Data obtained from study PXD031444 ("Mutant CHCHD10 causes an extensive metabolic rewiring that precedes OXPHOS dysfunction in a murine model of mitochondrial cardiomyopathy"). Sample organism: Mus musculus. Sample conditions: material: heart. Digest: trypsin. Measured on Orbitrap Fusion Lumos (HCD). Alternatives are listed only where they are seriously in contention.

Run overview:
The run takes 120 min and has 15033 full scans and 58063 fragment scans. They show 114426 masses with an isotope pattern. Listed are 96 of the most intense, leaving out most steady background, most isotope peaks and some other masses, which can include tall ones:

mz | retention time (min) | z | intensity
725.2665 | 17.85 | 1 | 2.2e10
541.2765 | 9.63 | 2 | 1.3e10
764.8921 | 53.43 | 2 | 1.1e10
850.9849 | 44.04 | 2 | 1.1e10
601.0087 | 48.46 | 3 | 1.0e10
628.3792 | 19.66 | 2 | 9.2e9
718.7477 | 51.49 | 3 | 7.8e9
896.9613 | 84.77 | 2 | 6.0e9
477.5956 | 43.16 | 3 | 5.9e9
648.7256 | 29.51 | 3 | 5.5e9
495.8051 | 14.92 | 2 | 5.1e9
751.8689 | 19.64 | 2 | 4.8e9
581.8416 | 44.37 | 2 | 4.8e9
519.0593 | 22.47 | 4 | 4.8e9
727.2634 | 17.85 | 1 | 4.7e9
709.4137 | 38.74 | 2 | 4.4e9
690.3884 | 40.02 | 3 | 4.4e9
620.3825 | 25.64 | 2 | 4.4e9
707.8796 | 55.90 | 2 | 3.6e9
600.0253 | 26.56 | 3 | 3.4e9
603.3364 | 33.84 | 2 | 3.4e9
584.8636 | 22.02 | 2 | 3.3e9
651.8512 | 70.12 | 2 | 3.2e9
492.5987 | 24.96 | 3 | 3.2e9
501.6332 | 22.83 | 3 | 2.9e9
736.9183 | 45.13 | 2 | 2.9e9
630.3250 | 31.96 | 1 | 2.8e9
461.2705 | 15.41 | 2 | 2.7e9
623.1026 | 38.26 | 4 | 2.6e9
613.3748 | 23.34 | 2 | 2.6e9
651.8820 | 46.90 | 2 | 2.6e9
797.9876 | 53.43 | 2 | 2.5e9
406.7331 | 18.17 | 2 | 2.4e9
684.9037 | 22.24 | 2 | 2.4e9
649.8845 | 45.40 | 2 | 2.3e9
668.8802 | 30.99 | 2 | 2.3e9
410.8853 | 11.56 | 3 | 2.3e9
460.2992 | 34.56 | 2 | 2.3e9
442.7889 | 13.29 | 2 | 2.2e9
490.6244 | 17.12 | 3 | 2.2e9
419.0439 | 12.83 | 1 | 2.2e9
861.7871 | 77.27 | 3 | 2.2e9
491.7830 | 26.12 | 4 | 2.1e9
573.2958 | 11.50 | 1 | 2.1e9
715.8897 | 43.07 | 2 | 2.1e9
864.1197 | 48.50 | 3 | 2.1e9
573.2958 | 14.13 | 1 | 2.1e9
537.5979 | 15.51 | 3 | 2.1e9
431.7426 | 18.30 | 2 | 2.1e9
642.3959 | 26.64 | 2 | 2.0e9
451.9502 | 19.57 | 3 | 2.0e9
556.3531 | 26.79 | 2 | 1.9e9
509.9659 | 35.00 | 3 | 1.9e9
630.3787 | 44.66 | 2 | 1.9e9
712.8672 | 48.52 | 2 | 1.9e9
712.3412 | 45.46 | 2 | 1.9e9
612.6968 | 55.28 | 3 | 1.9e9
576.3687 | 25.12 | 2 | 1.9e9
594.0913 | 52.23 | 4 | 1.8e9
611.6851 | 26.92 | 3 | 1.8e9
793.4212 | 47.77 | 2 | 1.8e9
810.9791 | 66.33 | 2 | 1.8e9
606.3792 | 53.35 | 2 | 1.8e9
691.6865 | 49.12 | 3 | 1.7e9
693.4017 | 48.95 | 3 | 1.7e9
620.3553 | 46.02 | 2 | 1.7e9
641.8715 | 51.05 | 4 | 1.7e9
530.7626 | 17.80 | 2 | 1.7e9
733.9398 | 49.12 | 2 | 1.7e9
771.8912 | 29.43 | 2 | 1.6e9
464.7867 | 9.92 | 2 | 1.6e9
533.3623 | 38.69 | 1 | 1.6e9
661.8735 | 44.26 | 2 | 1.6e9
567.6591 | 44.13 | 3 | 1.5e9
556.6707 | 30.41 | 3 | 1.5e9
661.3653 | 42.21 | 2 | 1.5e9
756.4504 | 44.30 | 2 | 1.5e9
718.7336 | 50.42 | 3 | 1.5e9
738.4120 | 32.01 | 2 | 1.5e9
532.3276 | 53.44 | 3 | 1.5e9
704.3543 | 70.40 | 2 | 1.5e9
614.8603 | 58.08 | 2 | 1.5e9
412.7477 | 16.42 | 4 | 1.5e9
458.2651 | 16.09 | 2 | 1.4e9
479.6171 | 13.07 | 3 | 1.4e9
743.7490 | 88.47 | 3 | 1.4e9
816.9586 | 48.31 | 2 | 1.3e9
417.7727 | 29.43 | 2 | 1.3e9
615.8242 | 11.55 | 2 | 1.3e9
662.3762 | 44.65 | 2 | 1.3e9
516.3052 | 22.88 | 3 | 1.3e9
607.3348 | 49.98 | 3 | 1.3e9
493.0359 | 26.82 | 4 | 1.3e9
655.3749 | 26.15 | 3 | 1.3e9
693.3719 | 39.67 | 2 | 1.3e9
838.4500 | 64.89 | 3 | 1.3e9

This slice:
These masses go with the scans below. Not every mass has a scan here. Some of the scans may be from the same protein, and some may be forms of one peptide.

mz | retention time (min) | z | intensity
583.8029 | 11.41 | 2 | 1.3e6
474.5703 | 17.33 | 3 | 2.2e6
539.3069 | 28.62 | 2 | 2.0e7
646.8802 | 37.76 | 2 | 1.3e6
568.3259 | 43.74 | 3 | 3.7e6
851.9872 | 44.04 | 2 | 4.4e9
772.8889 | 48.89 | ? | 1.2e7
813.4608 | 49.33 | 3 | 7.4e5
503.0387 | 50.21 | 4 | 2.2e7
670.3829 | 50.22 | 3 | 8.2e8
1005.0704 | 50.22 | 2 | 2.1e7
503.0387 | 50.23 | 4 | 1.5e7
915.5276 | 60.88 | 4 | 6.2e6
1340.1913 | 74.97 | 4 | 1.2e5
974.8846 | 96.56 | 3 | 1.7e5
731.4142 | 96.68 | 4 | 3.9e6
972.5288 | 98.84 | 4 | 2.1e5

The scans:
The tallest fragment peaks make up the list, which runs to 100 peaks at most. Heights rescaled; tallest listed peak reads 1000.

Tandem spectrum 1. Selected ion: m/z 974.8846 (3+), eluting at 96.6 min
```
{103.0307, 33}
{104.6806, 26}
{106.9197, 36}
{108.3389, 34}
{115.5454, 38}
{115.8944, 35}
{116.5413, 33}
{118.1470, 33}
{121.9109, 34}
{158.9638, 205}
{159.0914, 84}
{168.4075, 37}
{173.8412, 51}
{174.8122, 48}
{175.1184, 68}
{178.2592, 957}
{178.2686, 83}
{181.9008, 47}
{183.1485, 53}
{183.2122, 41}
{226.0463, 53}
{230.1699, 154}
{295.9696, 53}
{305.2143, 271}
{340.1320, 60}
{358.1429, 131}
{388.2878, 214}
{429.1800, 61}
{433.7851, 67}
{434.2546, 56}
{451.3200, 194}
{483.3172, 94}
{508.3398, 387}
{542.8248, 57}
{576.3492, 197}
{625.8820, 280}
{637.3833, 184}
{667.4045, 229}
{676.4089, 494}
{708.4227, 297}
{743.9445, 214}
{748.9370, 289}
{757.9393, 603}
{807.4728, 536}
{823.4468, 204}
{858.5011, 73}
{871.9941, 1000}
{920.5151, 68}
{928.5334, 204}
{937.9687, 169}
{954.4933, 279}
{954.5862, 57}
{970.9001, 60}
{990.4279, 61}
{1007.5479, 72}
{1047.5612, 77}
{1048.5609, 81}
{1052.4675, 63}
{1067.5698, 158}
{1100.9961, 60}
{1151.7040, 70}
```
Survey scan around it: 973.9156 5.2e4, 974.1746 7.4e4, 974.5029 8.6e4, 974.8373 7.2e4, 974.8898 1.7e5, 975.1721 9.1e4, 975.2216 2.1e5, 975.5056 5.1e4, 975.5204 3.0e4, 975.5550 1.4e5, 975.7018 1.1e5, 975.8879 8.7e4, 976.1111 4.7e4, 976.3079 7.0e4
Proposed sequence: (tmtpro)-EK(tmtpro)VGEVTYVELLMDAEGK(tmtpro), 99%
Protein: Heterogeneous nuclear ribonucleoprotein M (Hnrnpm, Q9D0E1)
Fragment matches: 871.9941 -> b(10)++, 757.9393 -> b(8)++, 807.4728 -> b(9)++, 676.4089 -> b(7)++, 508.3398 -> y(2)+, 708.4227 -> y(4)+, 748.9370 -> b(8)-H2O++, 625.8820 -> b(6)++, 954.4933 -> y(6)+, 305.2143 -> whole tag, 667.4045 -> b(7)-H2O++, 823.4468 -> y(5)+, 928.5334 -> b(11)++, 576.3492 -> b(5)++, 451.3200 -> y(1)+, 637.3833 -> y(3)+, 1067.5698 -> y(7)+, 483.3172 -> b(3)++, 1151.7040 -> b(5)+, 433.7851 -> b(2)++, 434.2546 -> b(1)+

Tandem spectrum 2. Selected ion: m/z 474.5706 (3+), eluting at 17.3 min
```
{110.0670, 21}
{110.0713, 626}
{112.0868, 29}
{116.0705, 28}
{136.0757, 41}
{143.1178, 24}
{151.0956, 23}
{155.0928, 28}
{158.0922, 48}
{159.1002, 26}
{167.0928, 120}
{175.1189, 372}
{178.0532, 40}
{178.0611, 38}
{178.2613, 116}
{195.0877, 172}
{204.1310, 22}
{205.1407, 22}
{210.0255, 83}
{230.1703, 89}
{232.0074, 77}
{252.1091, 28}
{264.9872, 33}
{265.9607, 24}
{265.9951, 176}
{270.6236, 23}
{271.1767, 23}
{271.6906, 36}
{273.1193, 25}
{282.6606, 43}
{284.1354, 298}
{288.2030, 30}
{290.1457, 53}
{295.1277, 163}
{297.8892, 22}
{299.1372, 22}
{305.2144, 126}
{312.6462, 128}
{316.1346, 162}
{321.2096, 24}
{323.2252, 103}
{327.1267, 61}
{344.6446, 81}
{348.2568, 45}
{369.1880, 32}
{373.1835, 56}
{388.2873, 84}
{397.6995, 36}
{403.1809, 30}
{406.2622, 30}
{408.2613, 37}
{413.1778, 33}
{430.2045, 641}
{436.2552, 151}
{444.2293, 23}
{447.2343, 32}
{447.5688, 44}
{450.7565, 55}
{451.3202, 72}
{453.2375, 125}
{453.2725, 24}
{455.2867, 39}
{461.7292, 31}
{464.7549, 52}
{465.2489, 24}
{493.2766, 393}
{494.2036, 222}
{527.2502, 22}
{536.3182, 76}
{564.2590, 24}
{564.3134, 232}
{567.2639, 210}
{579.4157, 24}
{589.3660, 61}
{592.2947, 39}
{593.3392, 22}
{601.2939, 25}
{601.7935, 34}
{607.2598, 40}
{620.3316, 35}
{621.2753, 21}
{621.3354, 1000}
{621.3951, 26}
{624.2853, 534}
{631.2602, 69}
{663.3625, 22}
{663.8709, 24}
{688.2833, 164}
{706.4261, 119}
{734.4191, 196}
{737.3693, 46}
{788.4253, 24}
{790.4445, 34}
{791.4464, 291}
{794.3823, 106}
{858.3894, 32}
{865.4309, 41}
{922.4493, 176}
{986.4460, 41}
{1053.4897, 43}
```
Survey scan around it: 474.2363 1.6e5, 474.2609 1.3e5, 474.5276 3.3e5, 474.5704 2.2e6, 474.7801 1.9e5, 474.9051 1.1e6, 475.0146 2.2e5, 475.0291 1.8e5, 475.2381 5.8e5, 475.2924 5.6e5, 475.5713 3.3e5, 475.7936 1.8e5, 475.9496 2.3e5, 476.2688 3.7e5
Proposed sequence: (tmtpro)-MGAGLGHGM(ox)DR, 99%
Protein: Heterogeneous nuclear ribonucleoprotein M (Hnrnpm, Q9D0E1)
Fragment matches: 621.3354 -> b(4)+, 430.2045 -> y(4)-CH4SO+, 110.0713 -> H immonium, 624.2853 -> y(6)-CH4SO+, 493.2766 -> b(2)+, 175.1189 -> y(1)+, 284.1354 -> y(5)-CH4SO++, 791.4464 -> b(6)+, 564.3134 -> b(3)+, 494.2036 -> y(4)+, 567.2639 -> y(5)-CH4SO+, 734.4191 -> b(5)+, 922.4493 -> y(10)-CH4SO+, 195.0877 -> int(GH), 688.2833 -> y(6)+, 316.1346 -> y(5)++, 436.2552 -> b(1)+, 312.6462 -> y(6)-CH4SO++, 305.2144 -> whole tag, 453.2375 -> prec-CH4SO+++, 167.0928 -> int(GH-CO), 706.4261 -> a(5)+, 344.6446 -> y(6)++, 536.3182 -> a(3)+, 631.2602 -> y(5)+, 373.1835 -> y(3)-CH4SO+, 290.1457 -> y(2)+, 464.7549 -> b(7)++, 158.0922 -> y(1)-NH3+, 737.3693 -> y(7)-CH4SO+, 986.4460 -> y(10)+, 865.4309 -> y(9)-CH4SO+, 408.2613 -> a(1)+, 858.3894 -> y(8)+, 112.0868 -> R-NH3 immonium, 252.1091 -> int(GHG), 273.1193 -> y(2)-NH3+, 593.3392 -> a(4)+

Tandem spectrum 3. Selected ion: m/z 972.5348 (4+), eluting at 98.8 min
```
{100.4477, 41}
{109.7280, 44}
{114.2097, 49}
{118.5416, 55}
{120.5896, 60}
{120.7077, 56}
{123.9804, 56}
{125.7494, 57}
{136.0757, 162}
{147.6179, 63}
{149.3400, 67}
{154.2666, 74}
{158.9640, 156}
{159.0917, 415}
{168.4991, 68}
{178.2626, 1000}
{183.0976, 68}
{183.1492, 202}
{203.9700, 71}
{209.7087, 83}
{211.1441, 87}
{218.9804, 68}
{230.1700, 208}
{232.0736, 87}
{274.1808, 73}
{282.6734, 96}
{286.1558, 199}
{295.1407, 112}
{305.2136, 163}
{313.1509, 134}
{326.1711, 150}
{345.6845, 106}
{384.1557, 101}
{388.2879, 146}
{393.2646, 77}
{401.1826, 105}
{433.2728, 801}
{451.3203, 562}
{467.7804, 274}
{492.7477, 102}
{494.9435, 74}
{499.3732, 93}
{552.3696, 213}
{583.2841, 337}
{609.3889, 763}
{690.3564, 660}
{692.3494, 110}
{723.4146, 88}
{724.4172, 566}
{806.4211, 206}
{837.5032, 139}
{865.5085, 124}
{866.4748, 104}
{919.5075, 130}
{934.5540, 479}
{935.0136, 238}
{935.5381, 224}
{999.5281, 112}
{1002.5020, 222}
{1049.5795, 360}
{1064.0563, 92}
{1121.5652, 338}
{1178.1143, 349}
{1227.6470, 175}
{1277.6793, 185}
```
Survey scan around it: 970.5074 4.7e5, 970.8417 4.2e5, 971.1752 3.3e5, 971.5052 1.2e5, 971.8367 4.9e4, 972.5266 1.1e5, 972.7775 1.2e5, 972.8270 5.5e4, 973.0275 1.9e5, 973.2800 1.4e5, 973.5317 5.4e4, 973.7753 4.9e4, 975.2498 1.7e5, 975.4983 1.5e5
Proposed sequence: (tmtpro)-QPC(cam)PSQYSAIK(tmtpro)EEDLVVWVDPLDGTK(tmtpro), 90%
Protein: 3'(2'),5'-bisphosphate nucleotidase 1 (Bpnt1, Q9Z0S1)
Fragment matches: 433.2728 -> b(1)+, 609.3889 -> y(3)+, 690.3564 -> b(3)+, 724.4172 -> y(4)+, 451.3203 -> y(1)+, 934.5540 -> y(6)+, 159.0917 -> W immonium, 1049.5795 -> y(7)+, 1178.1143 -> b(15)++, 1121.5652 -> b(14)++, 467.7804 -> y(6)++, 935.0136 -> b(11)++, 1002.5020 -> b(6)+, 552.3696 -> y(2)+, 806.4211 -> int(K(tmtpro)EED), 183.1492 -> int(PL-CO), 286.1558 -> int(VW), 1227.6470 -> b(16)++, 305.2136 -> whole tag, 136.0757 -> Y immonium, 326.1711 -> int(DPL), 837.5032 -> y(5)+, 313.1509 -> int(PSQ), 999.5281 -> b(12)++, 295.1407 -> int(PSQ-H2O), 401.1826 -> int(WVD), 1064.0563 -> b(13)++, 211.1441 -> int(PL)

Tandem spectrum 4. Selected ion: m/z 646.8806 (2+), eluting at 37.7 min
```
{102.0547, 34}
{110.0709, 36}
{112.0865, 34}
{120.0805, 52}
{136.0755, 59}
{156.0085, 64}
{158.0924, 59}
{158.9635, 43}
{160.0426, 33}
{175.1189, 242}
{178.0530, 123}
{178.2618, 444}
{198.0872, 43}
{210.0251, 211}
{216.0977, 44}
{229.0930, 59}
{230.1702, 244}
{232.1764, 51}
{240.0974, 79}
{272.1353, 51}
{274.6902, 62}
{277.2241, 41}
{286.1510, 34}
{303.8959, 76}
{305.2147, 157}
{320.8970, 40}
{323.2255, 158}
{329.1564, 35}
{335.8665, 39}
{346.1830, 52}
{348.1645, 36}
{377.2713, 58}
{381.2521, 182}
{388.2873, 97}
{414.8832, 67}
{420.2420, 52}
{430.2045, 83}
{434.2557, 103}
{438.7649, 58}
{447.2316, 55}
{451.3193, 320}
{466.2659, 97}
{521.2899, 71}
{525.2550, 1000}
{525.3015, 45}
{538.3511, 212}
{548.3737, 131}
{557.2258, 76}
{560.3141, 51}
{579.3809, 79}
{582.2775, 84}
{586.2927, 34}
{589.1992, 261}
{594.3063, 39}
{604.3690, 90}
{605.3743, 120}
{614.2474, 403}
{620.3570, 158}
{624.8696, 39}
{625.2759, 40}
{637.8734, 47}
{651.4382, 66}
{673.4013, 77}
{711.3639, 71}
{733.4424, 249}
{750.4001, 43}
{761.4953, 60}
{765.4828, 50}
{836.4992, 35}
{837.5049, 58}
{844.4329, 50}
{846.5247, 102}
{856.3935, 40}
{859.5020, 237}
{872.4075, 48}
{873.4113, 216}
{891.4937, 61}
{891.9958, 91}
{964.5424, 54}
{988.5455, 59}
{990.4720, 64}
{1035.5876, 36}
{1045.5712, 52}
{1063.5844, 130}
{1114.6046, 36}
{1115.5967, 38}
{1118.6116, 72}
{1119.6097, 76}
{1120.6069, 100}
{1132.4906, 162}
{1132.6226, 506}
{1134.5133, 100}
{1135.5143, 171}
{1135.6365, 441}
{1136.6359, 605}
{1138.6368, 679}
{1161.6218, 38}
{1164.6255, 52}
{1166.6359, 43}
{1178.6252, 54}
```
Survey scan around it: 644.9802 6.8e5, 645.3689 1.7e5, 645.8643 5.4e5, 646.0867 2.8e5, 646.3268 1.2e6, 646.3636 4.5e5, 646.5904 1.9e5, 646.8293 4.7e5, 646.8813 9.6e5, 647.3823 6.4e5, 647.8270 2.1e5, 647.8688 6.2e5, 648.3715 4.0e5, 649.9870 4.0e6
Proposed sequence: (tmtpro)-ESVLITGGGR, 90%
Protein: Short-chain dehydrogenase/reductase 3 (Dhrs3, O88876)
Fragment matches: 733.4424 -> b(4)+, 175.1189 -> y(1)+, 859.5020 -> y(9)+, 620.3570 -> b(3)+, 305.2147 -> whole tag, 434.2557 -> b(1)+, 846.5247 -> b(5)+, 430.2045 -> y(5)-NH3+, 673.4013 -> y(7)+, 521.2899 -> b(2)+, 158.0924 -> y(1)-NH3+, 447.2316 -> y(5)+, 346.1830 -> y(4)+, 272.1353 -> y(3)-NH3+, 560.3141 -> y(6)+, 637.8734 -> prec-H2O++, 329.1564 -> y(4)-NH3+, 102.0547 -> E immonium, 112.0865 -> R-NH3 immonium

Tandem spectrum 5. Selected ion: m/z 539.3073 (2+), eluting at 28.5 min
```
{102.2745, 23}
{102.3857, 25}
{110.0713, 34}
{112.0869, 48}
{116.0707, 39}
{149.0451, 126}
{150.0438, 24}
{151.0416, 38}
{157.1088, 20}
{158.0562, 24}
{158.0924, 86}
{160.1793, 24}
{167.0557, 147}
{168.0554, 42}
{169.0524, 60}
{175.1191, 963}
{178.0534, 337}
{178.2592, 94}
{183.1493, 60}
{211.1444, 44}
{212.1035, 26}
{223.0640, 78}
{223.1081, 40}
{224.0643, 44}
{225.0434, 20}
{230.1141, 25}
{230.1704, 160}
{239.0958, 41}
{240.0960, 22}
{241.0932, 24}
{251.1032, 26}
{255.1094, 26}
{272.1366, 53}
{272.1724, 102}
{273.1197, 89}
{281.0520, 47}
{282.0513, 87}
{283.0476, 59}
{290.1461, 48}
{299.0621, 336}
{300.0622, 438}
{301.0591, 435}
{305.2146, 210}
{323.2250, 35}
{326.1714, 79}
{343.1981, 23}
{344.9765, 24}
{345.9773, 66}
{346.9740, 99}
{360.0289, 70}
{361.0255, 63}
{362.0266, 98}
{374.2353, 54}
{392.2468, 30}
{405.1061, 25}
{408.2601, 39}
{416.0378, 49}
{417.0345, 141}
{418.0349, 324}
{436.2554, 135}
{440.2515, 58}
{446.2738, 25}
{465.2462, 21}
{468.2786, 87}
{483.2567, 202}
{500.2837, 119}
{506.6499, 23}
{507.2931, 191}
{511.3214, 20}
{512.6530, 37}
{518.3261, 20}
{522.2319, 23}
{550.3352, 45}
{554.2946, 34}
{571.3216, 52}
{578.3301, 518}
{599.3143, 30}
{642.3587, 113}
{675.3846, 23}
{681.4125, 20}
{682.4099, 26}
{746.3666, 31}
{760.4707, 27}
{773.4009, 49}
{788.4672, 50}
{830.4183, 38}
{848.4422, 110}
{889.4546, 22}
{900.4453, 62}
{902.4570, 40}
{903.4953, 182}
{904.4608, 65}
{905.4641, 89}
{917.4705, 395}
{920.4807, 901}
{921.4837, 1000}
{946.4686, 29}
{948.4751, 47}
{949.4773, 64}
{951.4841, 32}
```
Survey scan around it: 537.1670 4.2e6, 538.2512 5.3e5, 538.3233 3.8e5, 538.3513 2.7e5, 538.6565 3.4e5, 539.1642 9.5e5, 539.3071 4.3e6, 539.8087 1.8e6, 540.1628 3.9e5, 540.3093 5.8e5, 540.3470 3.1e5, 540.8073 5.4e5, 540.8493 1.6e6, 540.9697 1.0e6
Proposed sequence: (tmtpro)-MAAPIDR, 99%
Protein: Heterogeneous nuclear ribonucleoprotein M (Hnrnpm, Q9D0E1)
Fragment matches: 175.1191 -> y(1)+, 578.3301 -> b(3)+, 305.2146 -> whole tag, 483.2567 -> y(4)-NH3+, 507.2931 -> b(2)+, 903.4953 -> b(6)+, 436.2554 -> b(1)+, 500.2837 -> y(4)+, 642.3587 -> y(6)+, 273.1197 -> y(2)-NH3+, 158.0924 -> y(1)-NH3+, 326.1714 -> int(PID), 272.1366 -> y(2)-H2O+, 571.3216 -> y(5)+, 788.4672 -> b(5)+, 290.1461 -> y(2)+, 112.0869 -> R-NH3 immonium, 550.3352 -> a(3)+, 408.2601 -> a(1)+, 554.2946 -> y(5)-NH3+, 760.4707 -> a(5)+, 675.3846 -> b(4)+, 157.1088 -> y(1)-H2O+

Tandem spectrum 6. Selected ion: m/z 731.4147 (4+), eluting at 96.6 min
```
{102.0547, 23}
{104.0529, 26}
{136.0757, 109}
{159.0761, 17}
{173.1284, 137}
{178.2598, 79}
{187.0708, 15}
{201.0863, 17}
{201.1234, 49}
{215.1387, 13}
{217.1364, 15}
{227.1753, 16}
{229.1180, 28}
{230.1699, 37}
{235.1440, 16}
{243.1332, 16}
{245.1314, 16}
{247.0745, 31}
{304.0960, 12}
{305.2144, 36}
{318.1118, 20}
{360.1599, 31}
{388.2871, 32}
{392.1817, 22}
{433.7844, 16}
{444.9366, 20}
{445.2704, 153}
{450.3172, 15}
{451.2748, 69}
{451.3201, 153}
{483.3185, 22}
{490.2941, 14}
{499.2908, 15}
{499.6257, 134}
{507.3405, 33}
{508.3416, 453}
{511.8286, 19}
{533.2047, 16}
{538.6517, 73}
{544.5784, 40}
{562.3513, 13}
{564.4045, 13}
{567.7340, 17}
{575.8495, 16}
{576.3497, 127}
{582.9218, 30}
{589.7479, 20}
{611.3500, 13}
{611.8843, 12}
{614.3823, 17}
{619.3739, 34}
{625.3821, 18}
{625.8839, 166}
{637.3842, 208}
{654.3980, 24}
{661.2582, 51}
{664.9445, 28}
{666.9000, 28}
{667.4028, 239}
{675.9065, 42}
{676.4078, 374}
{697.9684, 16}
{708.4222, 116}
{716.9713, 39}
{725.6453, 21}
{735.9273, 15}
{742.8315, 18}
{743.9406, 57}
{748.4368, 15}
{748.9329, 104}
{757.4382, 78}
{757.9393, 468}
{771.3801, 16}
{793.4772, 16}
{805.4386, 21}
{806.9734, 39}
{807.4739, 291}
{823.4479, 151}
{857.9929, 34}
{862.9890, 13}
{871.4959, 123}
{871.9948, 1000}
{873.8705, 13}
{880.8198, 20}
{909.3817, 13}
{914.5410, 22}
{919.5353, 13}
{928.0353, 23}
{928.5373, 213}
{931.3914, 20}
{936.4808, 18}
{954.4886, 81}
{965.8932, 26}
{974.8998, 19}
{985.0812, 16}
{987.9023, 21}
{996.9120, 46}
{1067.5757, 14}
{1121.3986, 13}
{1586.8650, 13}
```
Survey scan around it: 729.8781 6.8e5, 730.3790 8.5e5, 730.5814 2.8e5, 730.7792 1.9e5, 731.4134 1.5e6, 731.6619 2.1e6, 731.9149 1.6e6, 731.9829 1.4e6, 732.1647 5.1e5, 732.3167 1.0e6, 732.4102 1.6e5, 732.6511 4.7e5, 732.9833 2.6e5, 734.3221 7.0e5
Same neutral mass as scan 1, in a different charge state and at about the same time. Recurring here: that scan's b(11)++, y(1)+, y(2)+, y(3)+, y(4)+, y(5)+, y(6)+ and y(7)+.
Proposed sequence: (tmtpro)-EK(tmtpro)VGEVTYVELLMDAEGK(tmtpro), 98%
Protein: Heterogeneous nuclear ribonucleoprotein M (Hnrnpm, Q9D0E1)
Fragment matches: 871.9948 -> b(10)++, 757.9393 -> b(8)++, 508.3416 -> y(2)+, 676.4078 -> b(7)++, 807.4739 -> b(9)++, 667.4028 -> b(7)-H2O++, 928.5373 -> b(11)++, 637.3842 -> y(3)+, 625.8839 -> b(6)++, 451.3201 -> y(1)+, 823.4479 -> y(5)+, 173.1284 -> int(VT-CO), 576.3497 -> b(5)++, 708.4222 -> y(4)+, 136.0757 -> Y immonium, 748.9329 -> b(8)-H2O++, 954.4886 -> y(6)+, 201.1234 -> int(VT), 305.2144 -> whole tag, 619.3739 -> y(3)-H2O+, 247.0745 -> int(MD), 360.1599 -> int(LMD), 229.1180 -> int(EV), 104.0529 -> M immonium, 102.0547 -> E immonium, 392.1817 -> int(YVE), 483.3185 -> b(3)++, 805.4386 -> y(5)-H2O+, 318.1118 -> int(MDA), 511.8286 -> b(4)++, 936.4808 -> y(6)-H2O+, 159.0761 -> int(GE-CO), 201.0863 -> int(AE), 243.1332 -> int(EL), 985.0812 -> b(12)++, 245.1314 -> int(LM), 433.7844 -> b(2)++, 227.1753 -> int(LL), 187.0708 -> int(GE), 217.1364 -> int(LM-CO), 1067.5757 -> y(7)+, 862.9890 -> b(10)-H2O++, 215.1387 -> int(EL-CO), 919.5353 -> b(11)-H2O++

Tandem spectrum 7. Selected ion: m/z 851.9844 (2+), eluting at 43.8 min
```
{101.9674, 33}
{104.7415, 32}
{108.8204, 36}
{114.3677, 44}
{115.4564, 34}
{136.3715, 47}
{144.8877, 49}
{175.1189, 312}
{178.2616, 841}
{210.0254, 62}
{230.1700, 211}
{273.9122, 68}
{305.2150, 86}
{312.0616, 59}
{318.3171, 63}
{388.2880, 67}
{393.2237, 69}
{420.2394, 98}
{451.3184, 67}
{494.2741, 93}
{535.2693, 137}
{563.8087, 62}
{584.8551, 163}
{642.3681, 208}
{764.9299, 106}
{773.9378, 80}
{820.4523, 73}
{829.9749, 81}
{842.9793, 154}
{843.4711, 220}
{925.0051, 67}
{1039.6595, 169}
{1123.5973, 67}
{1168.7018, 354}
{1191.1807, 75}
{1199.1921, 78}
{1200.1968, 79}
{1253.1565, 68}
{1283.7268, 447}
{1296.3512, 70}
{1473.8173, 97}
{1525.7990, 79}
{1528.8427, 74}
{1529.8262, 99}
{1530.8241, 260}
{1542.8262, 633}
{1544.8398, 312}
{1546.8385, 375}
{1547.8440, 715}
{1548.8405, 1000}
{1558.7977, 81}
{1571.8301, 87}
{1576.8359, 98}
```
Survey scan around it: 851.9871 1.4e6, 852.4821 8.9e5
Proposed sequence: (tmtpro)-DDEK(tmtpro)LTAFR, 99%
Protein: NADH dehydrogenase [ubiquinone] 1 beta subcomplex subunit 1 (Ndufb1, P0DN34)
Fragment matches: 1283.7268 -> y(8)+, 1168.7018 -> y(7)+, 175.1189 -> y(1)+, 843.4711 -> prec-NH3++, 642.3681 -> y(8)++, 1039.6595 -> y(6)+, 584.8551 -> y(7)++, 842.9793 -> prec-H2O++, 535.2693 -> b(2)+, 764.9299 -> b(8)++, 420.2394 -> b(1)+, 494.2741 -> y(4)+, 305.2150 -> whole tag, 1528.8427 -> b(8)+, 393.2237 -> y(3)+

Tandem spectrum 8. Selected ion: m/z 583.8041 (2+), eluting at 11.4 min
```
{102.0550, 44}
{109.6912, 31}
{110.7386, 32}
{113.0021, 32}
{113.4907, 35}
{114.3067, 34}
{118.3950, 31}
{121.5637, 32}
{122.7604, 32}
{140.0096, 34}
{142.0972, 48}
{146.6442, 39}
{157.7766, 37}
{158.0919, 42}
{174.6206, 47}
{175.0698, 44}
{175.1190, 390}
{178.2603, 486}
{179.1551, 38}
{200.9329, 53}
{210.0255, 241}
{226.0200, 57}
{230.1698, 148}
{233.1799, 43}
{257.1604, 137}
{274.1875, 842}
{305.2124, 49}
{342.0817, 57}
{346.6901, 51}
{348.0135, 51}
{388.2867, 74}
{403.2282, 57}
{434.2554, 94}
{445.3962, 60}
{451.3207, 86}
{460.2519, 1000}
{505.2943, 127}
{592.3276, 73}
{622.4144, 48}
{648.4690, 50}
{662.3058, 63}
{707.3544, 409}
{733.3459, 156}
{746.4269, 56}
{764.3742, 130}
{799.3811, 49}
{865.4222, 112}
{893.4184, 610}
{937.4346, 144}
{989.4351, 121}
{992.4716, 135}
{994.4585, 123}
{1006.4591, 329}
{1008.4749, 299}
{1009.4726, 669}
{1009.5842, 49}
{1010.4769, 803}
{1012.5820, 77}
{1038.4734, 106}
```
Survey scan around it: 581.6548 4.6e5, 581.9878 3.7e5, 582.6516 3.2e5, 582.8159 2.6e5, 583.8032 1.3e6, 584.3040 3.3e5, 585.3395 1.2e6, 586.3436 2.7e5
Proposed sequence: (tmtpro)-EASDGEVR, 99%
Protein: DnaJ homolog subfamily C member 9 (Dnajc9, Q91WN1)
Fragment matches: 460.2519 -> y(4)+, 274.1875 -> y(2)+, 893.4184 -> b(6)+, 707.3544 -> b(4)+, 175.1190 -> y(1)+, 733.3459 -> y(7)+, 257.1604 -> y(2)-NH3+, 764.3742 -> b(5)+, 505.2943 -> b(2)+, 865.4222 -> a(6)+, 434.2554 -> b(1)+, 592.3276 -> b(3)+, 662.3058 -> y(6)+, 403.2282 -> y(3)+, 305.2124 -> whole tag, 102.0550 -> E immonium, 158.0919 -> y(1)-NH3+

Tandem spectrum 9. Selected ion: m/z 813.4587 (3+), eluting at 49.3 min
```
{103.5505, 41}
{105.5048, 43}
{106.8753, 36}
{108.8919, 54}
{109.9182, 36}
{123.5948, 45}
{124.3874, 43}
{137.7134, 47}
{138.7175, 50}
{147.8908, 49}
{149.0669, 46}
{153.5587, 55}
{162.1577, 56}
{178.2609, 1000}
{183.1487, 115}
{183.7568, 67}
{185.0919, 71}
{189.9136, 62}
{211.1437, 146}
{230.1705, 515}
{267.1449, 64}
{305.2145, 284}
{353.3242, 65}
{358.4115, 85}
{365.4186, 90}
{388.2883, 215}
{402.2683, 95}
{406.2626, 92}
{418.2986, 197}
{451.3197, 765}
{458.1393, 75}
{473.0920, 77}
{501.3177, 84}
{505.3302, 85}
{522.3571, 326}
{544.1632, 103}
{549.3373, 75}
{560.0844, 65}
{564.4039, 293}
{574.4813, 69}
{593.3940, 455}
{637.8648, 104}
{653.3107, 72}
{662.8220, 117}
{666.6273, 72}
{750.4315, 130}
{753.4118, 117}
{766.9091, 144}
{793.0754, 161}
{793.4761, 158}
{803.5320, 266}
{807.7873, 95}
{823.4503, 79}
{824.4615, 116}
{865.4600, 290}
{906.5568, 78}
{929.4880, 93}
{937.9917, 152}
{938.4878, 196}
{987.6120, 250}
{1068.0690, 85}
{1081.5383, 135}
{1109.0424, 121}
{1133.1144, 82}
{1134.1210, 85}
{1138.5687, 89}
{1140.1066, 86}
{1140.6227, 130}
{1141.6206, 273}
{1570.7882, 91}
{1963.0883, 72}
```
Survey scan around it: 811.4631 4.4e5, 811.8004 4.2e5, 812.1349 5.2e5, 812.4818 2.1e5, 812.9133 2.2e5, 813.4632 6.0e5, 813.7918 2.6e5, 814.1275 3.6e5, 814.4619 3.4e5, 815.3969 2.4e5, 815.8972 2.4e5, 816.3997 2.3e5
Proposed sequence: (tmtpro)-TYK(tmtpro)GSEEELNDIK(tmtpro), 99%
Protein: DnaJ homolog subfamily C member 9 (Dnajc9, Q91WN1)
Fragment matches: 451.3197 -> y(1)+, 564.4039 -> y(2)+, 305.2145 -> whole tag, 938.4878 -> b(11)++ isotope, 793.4761 -> y(4)+, 937.9917 -> b(11)++, 766.9091 -> b(8)++, 637.8648 -> b(6)++, 807.7873 -> prec-NH3+++, 406.2626 -> b(1)+, 501.3177 -> b(3)++, 823.4503 -> b(9)++, 906.5568 -> y(5)+

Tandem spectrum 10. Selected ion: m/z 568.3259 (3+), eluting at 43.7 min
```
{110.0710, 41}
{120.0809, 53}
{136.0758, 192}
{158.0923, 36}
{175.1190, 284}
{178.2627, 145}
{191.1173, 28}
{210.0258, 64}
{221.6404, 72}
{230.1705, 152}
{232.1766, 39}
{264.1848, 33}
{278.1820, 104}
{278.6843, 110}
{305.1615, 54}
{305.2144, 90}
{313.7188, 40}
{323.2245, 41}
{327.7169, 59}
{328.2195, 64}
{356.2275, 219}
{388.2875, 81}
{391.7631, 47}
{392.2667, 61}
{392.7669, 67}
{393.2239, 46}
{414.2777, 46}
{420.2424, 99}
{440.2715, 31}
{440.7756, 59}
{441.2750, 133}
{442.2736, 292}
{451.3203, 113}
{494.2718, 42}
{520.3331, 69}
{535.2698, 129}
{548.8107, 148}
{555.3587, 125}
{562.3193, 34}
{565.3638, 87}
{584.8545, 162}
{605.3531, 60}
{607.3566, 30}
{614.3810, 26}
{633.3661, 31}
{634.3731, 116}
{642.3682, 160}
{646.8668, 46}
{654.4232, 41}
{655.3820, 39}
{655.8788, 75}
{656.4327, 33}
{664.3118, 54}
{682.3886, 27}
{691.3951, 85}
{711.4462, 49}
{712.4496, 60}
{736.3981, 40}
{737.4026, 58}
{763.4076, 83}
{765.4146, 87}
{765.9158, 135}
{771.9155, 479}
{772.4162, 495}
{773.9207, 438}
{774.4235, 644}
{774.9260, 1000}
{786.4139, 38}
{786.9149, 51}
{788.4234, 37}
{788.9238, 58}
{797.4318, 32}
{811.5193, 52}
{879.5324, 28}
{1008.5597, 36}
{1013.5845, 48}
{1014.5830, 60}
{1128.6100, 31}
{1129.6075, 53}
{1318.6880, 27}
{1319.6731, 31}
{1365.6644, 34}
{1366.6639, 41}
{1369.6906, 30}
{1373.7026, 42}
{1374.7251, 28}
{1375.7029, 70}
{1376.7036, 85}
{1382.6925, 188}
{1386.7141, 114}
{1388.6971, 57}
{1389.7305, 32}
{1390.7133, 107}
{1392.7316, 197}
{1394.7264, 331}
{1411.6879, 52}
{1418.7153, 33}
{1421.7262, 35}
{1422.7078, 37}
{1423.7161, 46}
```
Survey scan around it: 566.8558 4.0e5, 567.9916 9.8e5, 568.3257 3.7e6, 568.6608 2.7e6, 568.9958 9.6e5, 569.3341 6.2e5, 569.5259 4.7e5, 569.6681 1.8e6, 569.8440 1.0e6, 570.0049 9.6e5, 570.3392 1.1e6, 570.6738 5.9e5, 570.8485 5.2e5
Same neutral mass as scan 7, at another charge and at about the same time. The peaks in common include that scan's b(1)+, b(2)+, y(1)+, y(3)+, y(4)+, y(7)++ and y(8)++.
Proposed sequence: (tmtpro)-DDEK(tmtpro)LTAFR, 99%
Protein: NADH dehydrogenase [ubiquinone] 1 beta subcomplex subunit 1 (Ndufb1, P0DN34)
Fragment matches: 175.1190 -> y(1)+, 584.8545 -> y(7)++, 642.3682 -> y(8)++, 548.8107 -> b(4)++, 535.2698 -> b(2)+, 420.2424 -> b(1)+, 305.2144 -> whole tag, 691.3951 -> b(7)++, 655.8788 -> b(6)++, 520.3331 -> y(6)++, 605.3531 -> b(5)++, 664.3118 -> b(3)+, 305.1615 -> y(2)-NH3+, 120.0809 -> F immonium, 393.2239 -> y(3)+, 646.8668 -> b(6)-H2O++, 494.2718 -> y(4)+, 158.0923 -> y(1)-NH3+, 562.3193 -> prec-H2O+++, 633.3661 -> y(8)-H2O++, 607.3566 -> y(5)+, 682.3886 -> b(7)-H2O++

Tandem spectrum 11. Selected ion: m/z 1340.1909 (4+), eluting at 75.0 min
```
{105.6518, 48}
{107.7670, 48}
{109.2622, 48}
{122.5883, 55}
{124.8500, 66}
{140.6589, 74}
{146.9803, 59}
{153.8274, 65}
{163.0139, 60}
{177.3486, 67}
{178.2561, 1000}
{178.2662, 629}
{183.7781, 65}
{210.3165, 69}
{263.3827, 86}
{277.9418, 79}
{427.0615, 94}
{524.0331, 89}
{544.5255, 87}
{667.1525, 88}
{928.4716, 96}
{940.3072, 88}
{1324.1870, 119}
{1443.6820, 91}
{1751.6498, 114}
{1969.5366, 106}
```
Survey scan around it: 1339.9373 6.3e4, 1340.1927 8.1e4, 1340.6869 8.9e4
Proposed sequence: unknown

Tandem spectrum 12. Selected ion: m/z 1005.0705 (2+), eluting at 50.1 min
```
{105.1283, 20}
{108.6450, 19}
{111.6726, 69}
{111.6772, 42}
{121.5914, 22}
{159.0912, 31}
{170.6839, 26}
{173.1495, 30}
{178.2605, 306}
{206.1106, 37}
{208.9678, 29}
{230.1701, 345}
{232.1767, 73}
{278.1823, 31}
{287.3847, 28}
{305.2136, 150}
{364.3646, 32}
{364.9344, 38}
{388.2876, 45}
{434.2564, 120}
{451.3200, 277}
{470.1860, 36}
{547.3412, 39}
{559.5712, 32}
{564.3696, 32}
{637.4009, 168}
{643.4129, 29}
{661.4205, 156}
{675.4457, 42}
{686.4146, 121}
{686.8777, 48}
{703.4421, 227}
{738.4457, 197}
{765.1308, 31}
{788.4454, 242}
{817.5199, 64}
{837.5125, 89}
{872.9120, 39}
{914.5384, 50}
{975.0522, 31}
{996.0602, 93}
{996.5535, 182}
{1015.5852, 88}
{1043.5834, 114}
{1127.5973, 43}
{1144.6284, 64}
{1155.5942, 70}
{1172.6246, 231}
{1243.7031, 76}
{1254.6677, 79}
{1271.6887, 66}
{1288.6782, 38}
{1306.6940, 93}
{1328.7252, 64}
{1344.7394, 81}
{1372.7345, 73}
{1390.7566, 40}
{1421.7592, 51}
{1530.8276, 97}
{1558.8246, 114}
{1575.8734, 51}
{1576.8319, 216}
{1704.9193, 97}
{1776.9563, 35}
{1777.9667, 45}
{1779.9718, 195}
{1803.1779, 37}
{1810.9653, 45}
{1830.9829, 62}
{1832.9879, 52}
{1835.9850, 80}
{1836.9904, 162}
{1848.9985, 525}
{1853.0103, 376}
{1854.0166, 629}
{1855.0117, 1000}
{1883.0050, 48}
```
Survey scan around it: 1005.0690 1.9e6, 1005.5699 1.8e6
Proposed sequence: (tmtpro)-ELRPNEEVTWK(tmtpro), 99%
Protein: NADH dehydrogenase [ubiquinone] 1 beta subcomplex subunit 1 (Ndufb1, P0DN34)
Fragment matches: 451.3200 -> y(1)+, 788.4454 -> y(10)++, 1172.6246 -> b(7)+, 703.4421 -> b(3)+, 738.4457 -> y(3)+, 996.5535 -> prec-NH3++, 637.4009 -> y(2)+, 305.2136 -> whole tag, 686.4146 -> b(3)-NH3+, 434.2564 -> b(1)+, 1043.5834 -> b(6)+, 1558.8246 -> b(10)+, 1530.8276 -> a(10)+, 1306.6940 -> y(8)+, 996.0602 -> prec-H2O++, 837.5125 -> y(4)+, 1015.5852 -> a(6)+, 1344.7394 -> a(9)+, 1254.6677 -> b(8)-NH3+, 1243.7031 -> a(8)+, 1372.7345 -> b(9)+, 1155.5942 -> b(7)-NH3+, 1271.6887 -> b(8)+, 1144.6284 -> a(7)+, 1575.8734 -> y(10)+, 914.5384 -> b(5)+, 686.8777 -> b(9)++, 675.4457 -> a(3)+, 547.3412 -> b(2)+, 1288.6782 -> y(8)-H2O+, 470.1860 -> int(PNEE), 159.0912 -> W immonium

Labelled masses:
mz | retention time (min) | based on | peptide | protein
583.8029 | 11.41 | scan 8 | (tmtpro)-EASDGEVR | Dnajc9
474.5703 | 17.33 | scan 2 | (tmtpro)-MGAGLGHGM(ox)DR | Hnrnpm
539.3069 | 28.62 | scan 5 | (tmtpro)-MAAPIDR | Hnrnpm
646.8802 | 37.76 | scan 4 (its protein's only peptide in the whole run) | (tmtpro)-ESVLITGGGR | Dhrs3 (rests on one peptide)
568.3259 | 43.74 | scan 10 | (tmtpro)-DDEK(tmtpro)LTAFR | Ndufb1
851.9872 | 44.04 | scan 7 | (tmtpro)-DDEK(tmtpro)LTAFR | Ndufb1
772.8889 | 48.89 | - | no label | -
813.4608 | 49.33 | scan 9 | (tmtpro)-TYK(tmtpro)GSEEELNDIK(tmtpro) | Dnajc9
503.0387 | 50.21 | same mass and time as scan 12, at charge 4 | (tmtpro)-ELRPNEEVTWK(tmtpro) | Ndufb1
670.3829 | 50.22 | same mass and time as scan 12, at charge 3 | (tmtpro)-ELRPNEEVTWK(tmtpro) | Ndufb1
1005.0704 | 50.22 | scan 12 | (tmtpro)-ELRPNEEVTWK(tmtpro) | Ndufb1
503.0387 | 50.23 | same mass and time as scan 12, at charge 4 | (tmtpro)-ELRPNEEVTWK(tmtpro) | Ndufb1
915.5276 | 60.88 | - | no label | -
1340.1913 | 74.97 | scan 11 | no label | -
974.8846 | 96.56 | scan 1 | (tmtpro)-EK(tmtpro)VGEVTYVELLMDAEGK(tmtpro) | Hnrnpm
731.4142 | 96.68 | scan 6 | (tmtpro)-EK(tmtpro)VGEVTYVELLMDAEGK(tmtpro) | Hnrnpm
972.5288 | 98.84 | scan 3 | (tmtpro)-QPC(cam)PSQYSAIK(tmtpro)EEDLVVWVDPLDGTK(tmtpro) | Bpnt1

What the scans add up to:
- Scans 1, 2, 5 and 6: 3 peptides of Heterogeneous nuclear ribonucleoprotein M (Hnrnpm, Q9D0E1). These scans cover residues 92-109, 418-428 and 496-502 of its 729 residues.
- Scans 7, 10 and 12: 2 peptides of NADH dehydrogenase [ubiquinone] 1 beta subcomplex subunit 1 (Ndufb1, P0DN34). These scans cover residues 30-38 and 47-57 of its 57 residues.
- Scans 8 and 9: 2 peptides of DnaJ homolog subfamily C member 9 (Dnajc9, Q91WN1). These scans cover residues 25-32 and 119-131 of its 259 residues.